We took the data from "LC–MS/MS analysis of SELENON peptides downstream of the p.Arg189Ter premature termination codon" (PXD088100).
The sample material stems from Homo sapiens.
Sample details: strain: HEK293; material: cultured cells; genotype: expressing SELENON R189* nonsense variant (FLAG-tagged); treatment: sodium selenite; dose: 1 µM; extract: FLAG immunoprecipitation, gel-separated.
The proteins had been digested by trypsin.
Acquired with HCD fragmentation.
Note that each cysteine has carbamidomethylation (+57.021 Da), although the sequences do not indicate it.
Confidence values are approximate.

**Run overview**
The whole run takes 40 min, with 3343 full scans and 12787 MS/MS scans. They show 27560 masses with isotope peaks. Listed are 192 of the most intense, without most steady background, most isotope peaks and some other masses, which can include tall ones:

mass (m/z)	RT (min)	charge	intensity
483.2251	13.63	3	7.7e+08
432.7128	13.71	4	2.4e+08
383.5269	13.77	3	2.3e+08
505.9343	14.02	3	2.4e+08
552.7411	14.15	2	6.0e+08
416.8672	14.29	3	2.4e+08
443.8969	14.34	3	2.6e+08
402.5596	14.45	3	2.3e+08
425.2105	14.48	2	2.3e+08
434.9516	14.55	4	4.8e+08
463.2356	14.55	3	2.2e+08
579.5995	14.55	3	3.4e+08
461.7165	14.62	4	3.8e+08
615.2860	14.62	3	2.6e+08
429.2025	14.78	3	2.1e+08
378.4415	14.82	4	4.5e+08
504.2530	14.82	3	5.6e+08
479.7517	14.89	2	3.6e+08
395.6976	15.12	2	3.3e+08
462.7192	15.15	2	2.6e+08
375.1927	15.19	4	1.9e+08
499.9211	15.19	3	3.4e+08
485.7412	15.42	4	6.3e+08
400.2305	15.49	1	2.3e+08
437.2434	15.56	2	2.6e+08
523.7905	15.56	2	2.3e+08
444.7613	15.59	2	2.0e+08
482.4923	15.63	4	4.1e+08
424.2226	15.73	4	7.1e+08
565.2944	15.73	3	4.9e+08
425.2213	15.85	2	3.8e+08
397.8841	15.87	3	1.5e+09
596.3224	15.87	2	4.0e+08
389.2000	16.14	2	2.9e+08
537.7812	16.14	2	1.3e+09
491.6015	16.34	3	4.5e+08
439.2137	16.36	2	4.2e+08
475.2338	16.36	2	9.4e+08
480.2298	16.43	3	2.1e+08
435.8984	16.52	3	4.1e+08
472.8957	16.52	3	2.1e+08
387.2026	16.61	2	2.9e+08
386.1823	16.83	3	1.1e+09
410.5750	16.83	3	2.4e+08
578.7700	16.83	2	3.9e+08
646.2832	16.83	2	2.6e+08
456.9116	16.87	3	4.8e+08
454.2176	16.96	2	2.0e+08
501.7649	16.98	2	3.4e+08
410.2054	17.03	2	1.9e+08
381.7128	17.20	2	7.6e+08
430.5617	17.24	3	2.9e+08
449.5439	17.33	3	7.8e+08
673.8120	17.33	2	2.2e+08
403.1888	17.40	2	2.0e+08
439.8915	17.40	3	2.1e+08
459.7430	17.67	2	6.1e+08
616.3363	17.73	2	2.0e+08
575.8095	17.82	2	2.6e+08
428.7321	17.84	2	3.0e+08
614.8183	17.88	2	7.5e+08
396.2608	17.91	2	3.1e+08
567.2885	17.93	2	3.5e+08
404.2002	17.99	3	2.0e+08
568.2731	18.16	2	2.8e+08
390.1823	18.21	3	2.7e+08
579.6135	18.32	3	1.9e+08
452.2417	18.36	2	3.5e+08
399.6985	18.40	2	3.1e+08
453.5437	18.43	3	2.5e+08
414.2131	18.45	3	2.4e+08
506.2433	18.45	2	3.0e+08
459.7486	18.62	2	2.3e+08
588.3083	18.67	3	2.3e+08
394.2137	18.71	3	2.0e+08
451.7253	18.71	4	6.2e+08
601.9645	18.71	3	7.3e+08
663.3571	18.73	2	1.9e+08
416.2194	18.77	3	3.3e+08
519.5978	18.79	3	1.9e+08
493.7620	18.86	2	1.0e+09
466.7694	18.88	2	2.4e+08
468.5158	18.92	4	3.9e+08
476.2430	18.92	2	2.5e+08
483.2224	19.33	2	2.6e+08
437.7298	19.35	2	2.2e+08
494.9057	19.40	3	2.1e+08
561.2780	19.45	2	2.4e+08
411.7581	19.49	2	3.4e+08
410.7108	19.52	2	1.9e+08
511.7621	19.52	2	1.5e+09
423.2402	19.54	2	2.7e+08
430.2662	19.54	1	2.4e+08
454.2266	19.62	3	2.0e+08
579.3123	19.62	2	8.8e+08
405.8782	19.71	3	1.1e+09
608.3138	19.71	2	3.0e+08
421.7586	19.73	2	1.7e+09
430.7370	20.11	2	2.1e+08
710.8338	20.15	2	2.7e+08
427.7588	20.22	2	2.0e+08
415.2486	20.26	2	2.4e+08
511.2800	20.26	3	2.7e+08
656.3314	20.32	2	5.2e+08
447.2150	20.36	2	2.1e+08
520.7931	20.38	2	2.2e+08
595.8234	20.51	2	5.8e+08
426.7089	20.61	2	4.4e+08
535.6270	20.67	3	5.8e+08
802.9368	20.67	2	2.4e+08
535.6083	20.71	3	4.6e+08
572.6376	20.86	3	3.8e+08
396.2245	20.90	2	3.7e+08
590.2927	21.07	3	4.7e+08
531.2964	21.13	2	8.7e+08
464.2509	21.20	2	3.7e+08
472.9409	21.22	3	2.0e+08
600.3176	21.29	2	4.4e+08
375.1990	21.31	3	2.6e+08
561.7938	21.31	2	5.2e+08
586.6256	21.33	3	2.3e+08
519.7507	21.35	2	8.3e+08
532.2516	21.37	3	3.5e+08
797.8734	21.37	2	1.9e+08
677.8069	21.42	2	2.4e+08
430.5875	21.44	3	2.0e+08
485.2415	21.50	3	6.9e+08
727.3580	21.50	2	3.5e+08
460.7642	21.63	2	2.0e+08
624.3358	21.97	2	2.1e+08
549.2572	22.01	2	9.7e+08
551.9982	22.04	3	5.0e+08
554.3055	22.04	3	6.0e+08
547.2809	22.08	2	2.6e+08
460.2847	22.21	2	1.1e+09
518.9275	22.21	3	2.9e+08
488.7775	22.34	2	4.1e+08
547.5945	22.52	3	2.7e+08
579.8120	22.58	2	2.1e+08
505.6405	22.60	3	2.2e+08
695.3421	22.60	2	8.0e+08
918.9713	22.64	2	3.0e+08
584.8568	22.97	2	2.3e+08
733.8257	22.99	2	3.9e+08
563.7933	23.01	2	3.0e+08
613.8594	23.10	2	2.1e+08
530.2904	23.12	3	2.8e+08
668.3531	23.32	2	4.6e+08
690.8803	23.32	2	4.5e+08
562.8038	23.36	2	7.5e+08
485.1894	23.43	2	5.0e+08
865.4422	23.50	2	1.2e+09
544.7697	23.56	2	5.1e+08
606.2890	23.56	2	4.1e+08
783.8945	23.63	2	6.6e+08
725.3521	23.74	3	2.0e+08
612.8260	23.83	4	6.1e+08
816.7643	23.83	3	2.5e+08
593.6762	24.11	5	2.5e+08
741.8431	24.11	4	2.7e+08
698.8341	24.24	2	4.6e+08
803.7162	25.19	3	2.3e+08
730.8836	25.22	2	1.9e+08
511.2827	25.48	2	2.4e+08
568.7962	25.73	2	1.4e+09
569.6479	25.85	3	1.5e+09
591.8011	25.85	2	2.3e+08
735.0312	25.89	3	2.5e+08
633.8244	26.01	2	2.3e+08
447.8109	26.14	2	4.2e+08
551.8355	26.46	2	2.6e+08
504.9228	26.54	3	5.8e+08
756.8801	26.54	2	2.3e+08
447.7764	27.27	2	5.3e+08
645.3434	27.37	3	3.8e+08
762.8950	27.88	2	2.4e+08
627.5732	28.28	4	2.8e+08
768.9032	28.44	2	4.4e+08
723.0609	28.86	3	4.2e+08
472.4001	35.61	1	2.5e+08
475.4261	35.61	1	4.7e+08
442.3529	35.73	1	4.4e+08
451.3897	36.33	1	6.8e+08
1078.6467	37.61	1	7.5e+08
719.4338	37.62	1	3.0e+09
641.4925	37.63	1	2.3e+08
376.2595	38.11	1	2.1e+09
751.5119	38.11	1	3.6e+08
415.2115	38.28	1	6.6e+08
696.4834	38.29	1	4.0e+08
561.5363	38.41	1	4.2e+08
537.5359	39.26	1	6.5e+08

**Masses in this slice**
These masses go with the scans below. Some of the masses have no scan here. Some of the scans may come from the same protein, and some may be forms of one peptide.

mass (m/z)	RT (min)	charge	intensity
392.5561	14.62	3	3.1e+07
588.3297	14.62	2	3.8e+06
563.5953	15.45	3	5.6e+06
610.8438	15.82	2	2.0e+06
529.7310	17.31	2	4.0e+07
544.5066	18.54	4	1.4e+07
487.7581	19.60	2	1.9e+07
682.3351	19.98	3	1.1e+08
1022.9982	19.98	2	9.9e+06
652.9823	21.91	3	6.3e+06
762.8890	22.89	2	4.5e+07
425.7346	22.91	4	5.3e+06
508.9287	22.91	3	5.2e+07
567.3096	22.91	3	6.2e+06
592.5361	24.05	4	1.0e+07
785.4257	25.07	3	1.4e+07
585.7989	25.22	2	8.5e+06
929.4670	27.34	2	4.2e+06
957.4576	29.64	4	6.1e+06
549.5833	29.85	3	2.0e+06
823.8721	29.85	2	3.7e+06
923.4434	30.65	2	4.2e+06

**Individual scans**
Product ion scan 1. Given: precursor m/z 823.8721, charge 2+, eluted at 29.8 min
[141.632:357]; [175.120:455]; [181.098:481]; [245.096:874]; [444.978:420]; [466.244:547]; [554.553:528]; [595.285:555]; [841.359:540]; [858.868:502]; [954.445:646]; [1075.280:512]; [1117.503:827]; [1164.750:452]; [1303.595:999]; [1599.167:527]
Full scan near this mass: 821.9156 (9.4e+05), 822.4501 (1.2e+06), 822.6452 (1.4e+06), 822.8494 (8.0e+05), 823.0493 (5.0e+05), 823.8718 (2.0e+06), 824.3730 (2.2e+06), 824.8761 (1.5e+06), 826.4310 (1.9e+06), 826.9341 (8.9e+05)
Shortlist:
#1 M[+15.9949]PVWYIMDEFGSR (prob. 99%)
Identified fragments:
1303.595	y10
245.096	b2
1117.503	y9
954.445	y8
595.285	y5
466.244	y4
841.359	y7
181.098	b2-CH4SO
175.120	y1

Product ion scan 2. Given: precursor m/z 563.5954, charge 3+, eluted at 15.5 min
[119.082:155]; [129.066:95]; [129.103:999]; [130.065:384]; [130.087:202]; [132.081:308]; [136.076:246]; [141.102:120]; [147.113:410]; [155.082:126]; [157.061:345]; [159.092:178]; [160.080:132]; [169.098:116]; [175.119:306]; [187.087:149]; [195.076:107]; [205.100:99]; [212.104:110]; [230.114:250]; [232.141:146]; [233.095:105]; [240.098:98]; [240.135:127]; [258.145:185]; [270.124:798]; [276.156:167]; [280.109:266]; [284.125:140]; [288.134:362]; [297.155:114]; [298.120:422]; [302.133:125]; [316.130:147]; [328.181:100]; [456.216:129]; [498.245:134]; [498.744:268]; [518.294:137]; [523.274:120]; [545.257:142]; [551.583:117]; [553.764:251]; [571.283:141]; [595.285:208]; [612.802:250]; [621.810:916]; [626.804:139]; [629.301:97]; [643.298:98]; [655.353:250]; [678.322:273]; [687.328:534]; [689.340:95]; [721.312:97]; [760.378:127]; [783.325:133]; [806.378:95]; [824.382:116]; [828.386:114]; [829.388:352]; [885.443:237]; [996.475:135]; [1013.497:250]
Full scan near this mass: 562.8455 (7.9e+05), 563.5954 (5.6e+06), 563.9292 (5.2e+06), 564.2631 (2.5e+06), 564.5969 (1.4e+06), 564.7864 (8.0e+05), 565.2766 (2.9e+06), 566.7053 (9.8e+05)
Shortlist:
#1 EWMTQQTEHNKEK (prob. 99%)
Identified fragments:
129.103	y1-H2O
621.810	y10++
687.328	y11++
298.120	b2-H2O
147.113	y1
288.134	a2
678.322	y11-H2O++
498.744	y8-NH3++
612.802	y10-H2O++
1013.497	y8
230.114	internal TQ
655.353	y5
885.443	y7
130.087	y1-NH3
258.145	y2-H2O
159.092	immonium W
276.156	y2
316.130	b2
571.283	y9++
518.294	y4
996.475	y8-NH3
498.245	y8-H2O++
212.104	internal TQ-H2O
233.095	internal MT
328.181	y5++
205.100	internal MT-CO

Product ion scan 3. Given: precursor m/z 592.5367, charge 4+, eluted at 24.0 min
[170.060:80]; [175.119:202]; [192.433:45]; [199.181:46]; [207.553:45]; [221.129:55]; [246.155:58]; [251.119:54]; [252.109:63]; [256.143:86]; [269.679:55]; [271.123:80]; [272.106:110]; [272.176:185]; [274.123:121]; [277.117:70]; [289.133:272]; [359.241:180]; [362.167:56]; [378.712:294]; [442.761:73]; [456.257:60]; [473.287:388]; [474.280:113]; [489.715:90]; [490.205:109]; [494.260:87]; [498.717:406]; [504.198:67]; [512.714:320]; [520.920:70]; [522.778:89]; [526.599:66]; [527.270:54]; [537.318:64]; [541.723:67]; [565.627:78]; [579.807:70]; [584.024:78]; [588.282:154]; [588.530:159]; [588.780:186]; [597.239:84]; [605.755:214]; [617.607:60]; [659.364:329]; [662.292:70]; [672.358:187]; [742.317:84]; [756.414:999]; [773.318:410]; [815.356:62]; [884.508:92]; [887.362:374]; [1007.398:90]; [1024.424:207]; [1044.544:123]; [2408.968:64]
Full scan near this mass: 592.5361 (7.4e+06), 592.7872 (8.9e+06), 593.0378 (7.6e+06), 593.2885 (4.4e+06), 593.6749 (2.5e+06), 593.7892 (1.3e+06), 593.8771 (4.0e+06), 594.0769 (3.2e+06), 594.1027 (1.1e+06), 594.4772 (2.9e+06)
Shortlist:
#1 ERWGEDNHWICKPWNLAR (prob. 99%)
Identified fragments:
756.414	y6
773.318	b6
473.287	y4
887.362	b7
659.364	y5
512.714	b8++
378.712	y6++
289.133	internal CK
605.755	b9++
1024.424	b8
175.119	y1
672.358	y10++
588.780	precursor-NH3++++ 2nd isotope
359.241	y3
588.530	precursor-NH3++++ isotope
588.282	precursor-NH3++++
1044.544	y8
274.123	internal IC
884.508	y7
1007.398	b8-NH3
522.778	y8++
494.260	y11+++
597.239	b9-NH3++
742.317	b11++
442.761	y7++
662.292	b10++
504.198	b8-NH3++
252.109	internal NH
456.257	y4-NH3
246.155	y2

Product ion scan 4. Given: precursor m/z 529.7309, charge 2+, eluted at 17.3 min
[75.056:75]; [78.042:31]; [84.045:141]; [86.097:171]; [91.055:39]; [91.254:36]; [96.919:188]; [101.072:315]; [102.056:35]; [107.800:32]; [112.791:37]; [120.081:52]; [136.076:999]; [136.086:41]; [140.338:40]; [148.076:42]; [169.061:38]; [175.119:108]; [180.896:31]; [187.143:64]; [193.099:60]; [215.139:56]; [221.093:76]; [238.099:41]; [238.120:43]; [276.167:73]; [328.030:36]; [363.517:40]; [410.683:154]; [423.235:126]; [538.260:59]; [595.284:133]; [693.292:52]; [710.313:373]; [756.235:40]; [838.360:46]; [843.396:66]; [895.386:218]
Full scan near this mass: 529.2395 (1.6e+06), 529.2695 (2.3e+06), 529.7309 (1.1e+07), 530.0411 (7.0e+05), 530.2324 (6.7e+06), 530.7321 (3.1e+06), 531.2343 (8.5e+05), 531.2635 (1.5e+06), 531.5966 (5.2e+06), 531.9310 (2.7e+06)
Shortlist: no peptide assigned

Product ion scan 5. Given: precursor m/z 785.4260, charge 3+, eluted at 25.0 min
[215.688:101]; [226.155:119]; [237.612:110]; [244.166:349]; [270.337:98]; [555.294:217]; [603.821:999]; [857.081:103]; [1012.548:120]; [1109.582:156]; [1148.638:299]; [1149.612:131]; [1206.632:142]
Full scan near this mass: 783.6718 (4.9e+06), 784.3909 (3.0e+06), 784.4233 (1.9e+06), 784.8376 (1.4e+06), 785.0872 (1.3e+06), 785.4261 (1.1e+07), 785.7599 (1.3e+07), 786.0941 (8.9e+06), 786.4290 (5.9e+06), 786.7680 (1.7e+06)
Shortlist:
#1 KPPLAAALGEAEPPGPVDATDLPK (prob. 60%)
#2 other (prob. 40%)
Identified fragments:
603.821	y12++
244.166	y2
1148.638	b12
555.294	y11++
1109.582	y11
1206.632	y12
226.155	b2

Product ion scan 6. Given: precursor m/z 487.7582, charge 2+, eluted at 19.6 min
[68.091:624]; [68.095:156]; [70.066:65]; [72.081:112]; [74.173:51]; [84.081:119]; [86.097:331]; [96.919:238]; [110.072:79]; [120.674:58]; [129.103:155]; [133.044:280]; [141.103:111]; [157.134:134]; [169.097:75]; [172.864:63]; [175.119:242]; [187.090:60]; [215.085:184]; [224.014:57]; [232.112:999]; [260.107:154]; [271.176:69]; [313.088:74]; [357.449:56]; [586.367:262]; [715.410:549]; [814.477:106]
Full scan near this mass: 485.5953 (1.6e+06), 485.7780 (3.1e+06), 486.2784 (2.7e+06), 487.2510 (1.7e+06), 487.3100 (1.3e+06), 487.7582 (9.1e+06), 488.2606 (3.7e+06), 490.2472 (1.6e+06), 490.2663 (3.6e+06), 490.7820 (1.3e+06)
Shortlist:
#1 CVEGQLLR (prob. 99%)
Identified fragments:
232.112	a2
715.410	y6
86.097	immonium L/I
133.044	a1
586.367	y5
175.119	y1
260.107	b2
72.081	immonium V
814.477	y7
271.176	y2-NH3

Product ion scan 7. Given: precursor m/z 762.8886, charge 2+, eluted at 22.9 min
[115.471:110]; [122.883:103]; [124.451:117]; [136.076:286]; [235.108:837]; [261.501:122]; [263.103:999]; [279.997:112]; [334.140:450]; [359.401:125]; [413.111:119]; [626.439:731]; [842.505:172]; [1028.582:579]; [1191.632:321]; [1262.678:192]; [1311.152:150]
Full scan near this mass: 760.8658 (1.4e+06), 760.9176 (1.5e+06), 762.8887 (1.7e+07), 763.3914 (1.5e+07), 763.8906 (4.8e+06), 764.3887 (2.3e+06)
Shortlist:
#1 DFAYGETDPLIRK (prob. 90%)
Identified fragments:
263.103	b2
235.108	a2
626.439	y5
1028.582	y9
334.140	b3
1191.632	y10
136.076	immonium Y
1262.678	y11
842.505	y7

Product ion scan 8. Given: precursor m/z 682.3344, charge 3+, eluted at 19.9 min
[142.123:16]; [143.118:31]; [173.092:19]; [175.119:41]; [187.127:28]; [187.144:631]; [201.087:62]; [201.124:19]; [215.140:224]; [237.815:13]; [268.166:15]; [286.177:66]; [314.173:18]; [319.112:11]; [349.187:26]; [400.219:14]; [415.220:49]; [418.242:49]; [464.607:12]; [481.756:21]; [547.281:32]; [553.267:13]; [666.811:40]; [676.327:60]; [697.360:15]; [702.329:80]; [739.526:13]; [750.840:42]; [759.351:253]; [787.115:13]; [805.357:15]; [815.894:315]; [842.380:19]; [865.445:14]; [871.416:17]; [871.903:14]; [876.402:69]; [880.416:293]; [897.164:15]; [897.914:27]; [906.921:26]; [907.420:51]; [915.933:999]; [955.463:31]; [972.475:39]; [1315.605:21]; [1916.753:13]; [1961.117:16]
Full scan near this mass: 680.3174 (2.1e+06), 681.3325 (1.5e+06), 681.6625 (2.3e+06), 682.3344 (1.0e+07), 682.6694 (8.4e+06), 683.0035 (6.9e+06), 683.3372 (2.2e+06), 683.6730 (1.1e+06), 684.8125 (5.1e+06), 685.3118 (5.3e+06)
Shortlist:
#1 TLAEINANRADAEEEAATR (prob. 99%)
Identified fragments:
915.933	y17++
187.144	a2
815.894	y15++
880.416	y16++
759.351	y14++
215.140	b2
702.329	y13++
876.402	y8
286.177	b3
201.087	internal AE
676.327	y6
907.420	y17-NH3++
415.220	b4
418.242	y4
750.840	y14-NH3++
175.119	y1
666.811	y12++
972.475	y18++
547.281	y5
906.921	y17-H2O++
173.092	internal AT
314.173	internal LAE
871.416	y16-H2O++
268.166	b3-H2O
871.903	y16-NH3++

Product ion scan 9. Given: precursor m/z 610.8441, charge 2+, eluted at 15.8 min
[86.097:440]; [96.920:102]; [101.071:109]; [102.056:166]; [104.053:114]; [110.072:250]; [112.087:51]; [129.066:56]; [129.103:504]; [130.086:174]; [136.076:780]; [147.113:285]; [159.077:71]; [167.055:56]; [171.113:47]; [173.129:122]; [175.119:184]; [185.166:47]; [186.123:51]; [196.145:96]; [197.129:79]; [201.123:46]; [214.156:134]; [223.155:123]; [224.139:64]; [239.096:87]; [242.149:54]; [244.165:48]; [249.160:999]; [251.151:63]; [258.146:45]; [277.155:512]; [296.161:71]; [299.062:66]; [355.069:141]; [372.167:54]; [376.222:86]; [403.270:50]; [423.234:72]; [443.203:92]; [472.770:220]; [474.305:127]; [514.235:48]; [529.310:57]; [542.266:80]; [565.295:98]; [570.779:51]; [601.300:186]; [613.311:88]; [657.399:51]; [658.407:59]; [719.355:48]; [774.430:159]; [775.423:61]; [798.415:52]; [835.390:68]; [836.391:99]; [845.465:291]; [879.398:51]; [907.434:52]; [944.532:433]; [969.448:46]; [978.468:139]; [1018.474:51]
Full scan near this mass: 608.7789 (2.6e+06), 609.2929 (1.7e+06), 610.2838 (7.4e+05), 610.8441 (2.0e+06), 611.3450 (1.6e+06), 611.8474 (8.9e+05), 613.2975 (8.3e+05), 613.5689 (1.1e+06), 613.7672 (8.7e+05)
Shortlist:
#1 YIVAYHAAGKK (prob. 99%)
Identified fragments:
249.160	a2
136.076	immonium Y
277.155	b2
129.103	y1-H2O
86.097	immonium L/I
944.532	y9
845.465	y8
147.113	y1
110.072	immonium H
472.770	y9++
130.086	y1-NH3
774.430	y7
474.305	y5
101.071	internal AG-CO
443.203	internal AYHA
376.222	b3
423.234	y8++
529.310	y10++
129.066	internal AG
372.167	internal AYH
186.123	internal GK
403.270	y4
171.113	internal VA

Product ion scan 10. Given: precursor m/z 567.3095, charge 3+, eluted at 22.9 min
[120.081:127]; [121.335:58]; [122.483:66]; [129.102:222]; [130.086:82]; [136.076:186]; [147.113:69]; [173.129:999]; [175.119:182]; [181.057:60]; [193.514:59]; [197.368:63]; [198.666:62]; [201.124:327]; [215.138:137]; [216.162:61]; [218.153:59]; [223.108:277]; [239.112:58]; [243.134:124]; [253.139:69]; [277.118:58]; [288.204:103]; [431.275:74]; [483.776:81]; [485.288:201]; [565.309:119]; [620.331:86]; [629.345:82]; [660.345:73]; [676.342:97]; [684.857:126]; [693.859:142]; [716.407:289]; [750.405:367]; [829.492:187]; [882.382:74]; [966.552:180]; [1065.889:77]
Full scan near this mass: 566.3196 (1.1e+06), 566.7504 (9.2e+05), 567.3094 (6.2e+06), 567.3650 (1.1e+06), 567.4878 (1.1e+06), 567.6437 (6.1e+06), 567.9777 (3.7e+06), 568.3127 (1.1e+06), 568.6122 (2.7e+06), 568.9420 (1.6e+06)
Shortlist:
#1 SLLEQYHLGLDQKR (prob. 99%)
Identified fragments:
173.129	a2
750.405	y12++
201.124	b2
716.407	y6
829.492	y7
136.076	immonium Y
175.119	y1
966.552	y8
693.859	y11++
215.138	internal LE-CO
684.857	y11-H2O++
243.134	internal LE
565.309	y9++
620.331	y10-H2O++
629.345	y10++
483.776	y8++
431.275	y3

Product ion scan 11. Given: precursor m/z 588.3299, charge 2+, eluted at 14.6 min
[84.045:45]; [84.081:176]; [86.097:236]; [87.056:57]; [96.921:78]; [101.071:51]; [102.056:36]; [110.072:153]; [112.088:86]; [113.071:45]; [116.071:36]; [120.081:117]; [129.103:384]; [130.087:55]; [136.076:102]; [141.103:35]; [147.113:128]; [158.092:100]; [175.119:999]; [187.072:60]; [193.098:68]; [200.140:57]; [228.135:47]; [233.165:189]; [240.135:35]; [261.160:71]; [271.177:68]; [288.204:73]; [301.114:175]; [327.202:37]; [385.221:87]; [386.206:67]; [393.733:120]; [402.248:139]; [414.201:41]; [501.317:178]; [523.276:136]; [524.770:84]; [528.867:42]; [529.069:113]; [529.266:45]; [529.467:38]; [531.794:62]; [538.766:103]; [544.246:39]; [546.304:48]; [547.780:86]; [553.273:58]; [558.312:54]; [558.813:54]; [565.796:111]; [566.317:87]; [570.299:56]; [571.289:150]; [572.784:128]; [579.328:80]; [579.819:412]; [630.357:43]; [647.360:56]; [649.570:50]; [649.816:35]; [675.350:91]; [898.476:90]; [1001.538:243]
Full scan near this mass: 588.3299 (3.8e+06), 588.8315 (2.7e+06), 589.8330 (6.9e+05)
Shortlist:
#1 LFEREPTKR (prob. 99%)
Identified fragments:
175.119	y1
579.819	precursor-NH3++
1001.538	b8
86.097	immonium L/I
233.165	a2
501.317	y4
84.081	immonium K-NH3
523.276	y8-NH3++
393.733	y6++
120.081	immonium F
158.092	y1-NH3
675.350	b5
898.476	y7-NH3
385.221	y6-NH3++
112.088	immonium R-NH3
579.328	precursor-H2O++
261.160	b2
531.794	y8++
546.304	b4
84.045	immonium E-H2O
630.357	y5
327.202	internal PTK
102.056	immonium E

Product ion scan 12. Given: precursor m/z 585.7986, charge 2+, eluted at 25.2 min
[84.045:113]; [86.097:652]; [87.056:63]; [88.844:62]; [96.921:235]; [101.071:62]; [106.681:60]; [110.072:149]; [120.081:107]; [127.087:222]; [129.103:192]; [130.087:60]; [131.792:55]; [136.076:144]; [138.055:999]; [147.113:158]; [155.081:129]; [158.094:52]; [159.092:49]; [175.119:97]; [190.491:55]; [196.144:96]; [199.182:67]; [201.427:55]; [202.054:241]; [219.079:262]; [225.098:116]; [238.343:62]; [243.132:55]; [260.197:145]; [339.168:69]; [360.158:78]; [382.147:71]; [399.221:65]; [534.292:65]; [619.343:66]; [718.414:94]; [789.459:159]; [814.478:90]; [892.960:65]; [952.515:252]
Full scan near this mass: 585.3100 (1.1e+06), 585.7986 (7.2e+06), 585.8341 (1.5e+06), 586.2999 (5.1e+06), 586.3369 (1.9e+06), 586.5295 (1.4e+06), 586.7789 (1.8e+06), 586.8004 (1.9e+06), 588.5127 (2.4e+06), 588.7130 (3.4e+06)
Shortlist:
#1 AM[+15.9949]YAVDLMLK (prob. 99%)
Identified fragments:
86.097	immonium L/I
219.079	b2
952.515	y8
129.103	y1-H2O
789.459	y7
147.113	y1
260.197	y2
136.076	immonium Y
155.081	b2-CH4SO
718.414	y6
360.158	internal DLM
382.147	b3
619.343	y5
399.221	internal AVDL
130.087	y1-NH3

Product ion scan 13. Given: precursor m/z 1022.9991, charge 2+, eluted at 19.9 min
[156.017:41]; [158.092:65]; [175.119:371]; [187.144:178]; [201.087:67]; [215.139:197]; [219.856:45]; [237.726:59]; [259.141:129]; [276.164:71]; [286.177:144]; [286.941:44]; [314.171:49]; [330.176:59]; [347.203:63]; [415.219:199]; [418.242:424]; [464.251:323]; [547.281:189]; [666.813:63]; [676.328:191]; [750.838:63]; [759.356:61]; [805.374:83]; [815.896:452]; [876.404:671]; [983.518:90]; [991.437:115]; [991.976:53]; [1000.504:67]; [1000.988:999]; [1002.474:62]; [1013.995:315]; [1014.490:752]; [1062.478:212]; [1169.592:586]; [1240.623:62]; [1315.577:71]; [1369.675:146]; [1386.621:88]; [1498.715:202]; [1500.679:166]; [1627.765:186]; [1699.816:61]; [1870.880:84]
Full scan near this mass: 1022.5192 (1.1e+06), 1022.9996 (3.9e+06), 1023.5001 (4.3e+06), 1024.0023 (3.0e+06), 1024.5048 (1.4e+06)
Same neutral mass as scan 8, at another charge and at about the same time. Shared peaks include that scan's y1, y4, y5, y6, y8, y12++, y14++ and y15++.
Shortlist:
#1 TLAEINANRADAEEEAATR (prob. 99%)
Identified fragments:
1014.490	precursor-NH3++
876.404	y8
1169.592	b11
815.896	y15++
418.242	y4
175.119	y1
1013.995	precursor-H2O++
1062.478	y10
1498.715	b14
415.219	b4
215.139	b2
676.328	y6
547.281	y5
1627.765	b15
187.144	a2
1500.679	y14-NH3
1369.675	b13
286.177	b3
259.141	y2-NH3
991.437	y9
983.518	b9
1386.621	y13-NH3
1870.880	b18
805.374	y7
276.164	y2
1315.577	y12-NH3
201.087	internal AE
158.092	y1-NH3
347.203	y3
750.838	y14-NH3++
666.813	y12++
1240.623	b12
759.356	y14++
330.176	y3-NH3
314.171	internal LAE

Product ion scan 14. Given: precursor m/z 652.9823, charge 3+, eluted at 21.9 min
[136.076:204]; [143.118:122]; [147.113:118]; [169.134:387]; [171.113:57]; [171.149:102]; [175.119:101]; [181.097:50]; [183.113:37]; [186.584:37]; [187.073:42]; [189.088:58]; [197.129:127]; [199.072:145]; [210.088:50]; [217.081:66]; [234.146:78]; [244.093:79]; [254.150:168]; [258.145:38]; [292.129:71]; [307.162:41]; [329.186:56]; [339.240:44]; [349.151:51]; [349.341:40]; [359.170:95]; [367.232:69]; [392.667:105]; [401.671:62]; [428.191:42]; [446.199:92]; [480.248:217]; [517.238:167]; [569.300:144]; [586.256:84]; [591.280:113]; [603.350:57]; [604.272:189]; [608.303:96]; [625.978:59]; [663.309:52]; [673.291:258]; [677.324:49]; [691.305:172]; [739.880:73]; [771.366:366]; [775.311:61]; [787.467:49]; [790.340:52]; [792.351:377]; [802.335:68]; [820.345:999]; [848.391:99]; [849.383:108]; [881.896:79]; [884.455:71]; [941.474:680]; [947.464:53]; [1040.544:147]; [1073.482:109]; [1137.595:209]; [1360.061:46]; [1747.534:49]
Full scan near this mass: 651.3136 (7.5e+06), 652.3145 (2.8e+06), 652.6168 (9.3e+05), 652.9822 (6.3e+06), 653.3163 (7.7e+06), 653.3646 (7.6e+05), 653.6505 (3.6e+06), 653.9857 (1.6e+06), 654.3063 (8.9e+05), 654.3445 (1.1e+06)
Shortlist:
#1 RSDSASSEPVGIYQGFEK (prob. 99%)
Identified fragments:
820.345	b8
941.474	y8
169.134	internal PV-CO
792.351	a8
771.366	y6
673.291	b7-H2O
480.248	y4
1137.595	y10
136.076	immonium Y
604.272	b6
691.305	b7
254.150	internal PVG
517.238	b5
1040.544	y9
199.072	internal SE-H2O
569.300	y10++
197.129	internal PV
143.118	internal GI-CO
147.113	y1
591.280	y5-NH3
1073.482	b11
848.391	y16-H2O++
608.303	y5
359.170	b3
446.199	b4
586.256	b6-H2O
292.129	internal YQ
884.455	y7
367.232	internal PVGI
802.335	b8-H2O
217.081	internal SE
401.671	b8-H2O++
189.088	internal SE-CO
171.113	internal GI
663.309	a7
349.151	internal YQG
428.191	b4-H2O
258.145	y2-H2O

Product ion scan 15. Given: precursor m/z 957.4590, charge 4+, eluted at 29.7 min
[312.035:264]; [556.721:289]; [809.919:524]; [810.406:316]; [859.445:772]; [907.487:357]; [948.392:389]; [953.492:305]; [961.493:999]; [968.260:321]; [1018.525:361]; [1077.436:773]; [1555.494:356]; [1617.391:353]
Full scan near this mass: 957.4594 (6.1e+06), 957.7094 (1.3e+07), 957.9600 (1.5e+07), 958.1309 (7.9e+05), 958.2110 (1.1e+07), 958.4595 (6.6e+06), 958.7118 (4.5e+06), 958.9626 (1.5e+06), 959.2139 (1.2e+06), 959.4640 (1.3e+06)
Shortlist:
#1 LLHKLEHEVFDAGEVFGIMQVEEVEEEEDEAAR (prob. 60%)
#2 other (prob. 40%)
Identified fragments:
961.493	b17++
1077.436	y9
859.445	b15++
809.919	b14++
948.392	y8

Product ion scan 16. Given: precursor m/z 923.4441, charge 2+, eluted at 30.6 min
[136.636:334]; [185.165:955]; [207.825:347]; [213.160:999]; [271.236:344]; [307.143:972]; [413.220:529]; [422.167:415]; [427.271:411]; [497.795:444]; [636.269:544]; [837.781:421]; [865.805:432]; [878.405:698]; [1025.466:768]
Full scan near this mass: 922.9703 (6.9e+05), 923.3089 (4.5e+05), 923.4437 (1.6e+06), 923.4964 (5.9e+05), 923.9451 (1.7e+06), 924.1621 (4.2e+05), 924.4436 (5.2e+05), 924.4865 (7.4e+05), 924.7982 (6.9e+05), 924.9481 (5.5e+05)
Shortlist:
#1 VLMSVQYFLEDVDCK (prob. 90%)
Identified fragments:
213.160	b2
307.143	y2
185.165	a2
1025.466	y8
878.405	y7
636.269	y5
413.220	b4-H2O
422.167	y3

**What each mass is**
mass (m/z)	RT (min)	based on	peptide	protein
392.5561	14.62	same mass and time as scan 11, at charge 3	LFEREPTKR	PRKCD
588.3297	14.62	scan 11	LFEREPTKR	PRKCD
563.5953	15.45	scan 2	EWMTQQTEHNKEK	SUPV3L1
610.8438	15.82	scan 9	YIVAYHAAGKK	PUS7
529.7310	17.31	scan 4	unassigned	-
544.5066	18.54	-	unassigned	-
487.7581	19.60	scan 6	CVEGQLLR	PUS7
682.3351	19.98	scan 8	TLAEINANRADAEEEAATR	DYNC1I2
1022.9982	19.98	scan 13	TLAEINANRADAEEEAATR	DYNC1I2
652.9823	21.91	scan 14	RSDSASSEPVGIYQGFEK	PRKCD
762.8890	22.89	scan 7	DFAYGETDPLIRK	TTLL12
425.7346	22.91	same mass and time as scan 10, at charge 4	SLLEQYHLGLDQKR	GUSB
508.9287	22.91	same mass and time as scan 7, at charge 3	DFAYGETDPLIRK	TTLL12
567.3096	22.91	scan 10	SLLEQYHLGLDQKR	GUSB
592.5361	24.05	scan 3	ERWGEDNHWICKPWNLAR	TTLL12
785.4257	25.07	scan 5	KPPLAAALGEAEPPGPVDATDLPK (uncertain)	CCNK, if the peptide is right
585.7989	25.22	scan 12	AM[+15.9949]YAVDLMLK	TTLL12
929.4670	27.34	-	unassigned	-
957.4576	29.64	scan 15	LLHKLEHEVFDAGEVFGIMQVEEVEEEEDEAAR (uncertain)	TTLL12, if the peptide is right
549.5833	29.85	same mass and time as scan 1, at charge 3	M[+15.9949]PVWYIMDEFGSR	TTLL12
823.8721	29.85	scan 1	M[+15.9949]PVWYIMDEFGSR	TTLL12
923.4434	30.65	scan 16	VLMSVQYFLEDVDCK	PRKCD

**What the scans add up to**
- Scans 1, 3, 7 and 12: 4 peptides of Tubulin--tyrosine ligase-like protein 12 (TTLL12, Q14166). These scans cover residues 188-200, 241-253, 408-425 and 579-588 of its 644 residues. Scan 15 may belong here too.
- Scans 6 and 9: 2 peptides of Pseudouridylate synthase 7 homolog (PUS7, Q96PZ0). These scans cover residues 230-240 and 443-450 of its 661 residues.
- Scans 11, 14 and 16: 3 peptides of Protein kinase C delta type (PRKCD, Q05655). These scans cover residues 114-128, 301-318 and 582-590 of its 676 residues.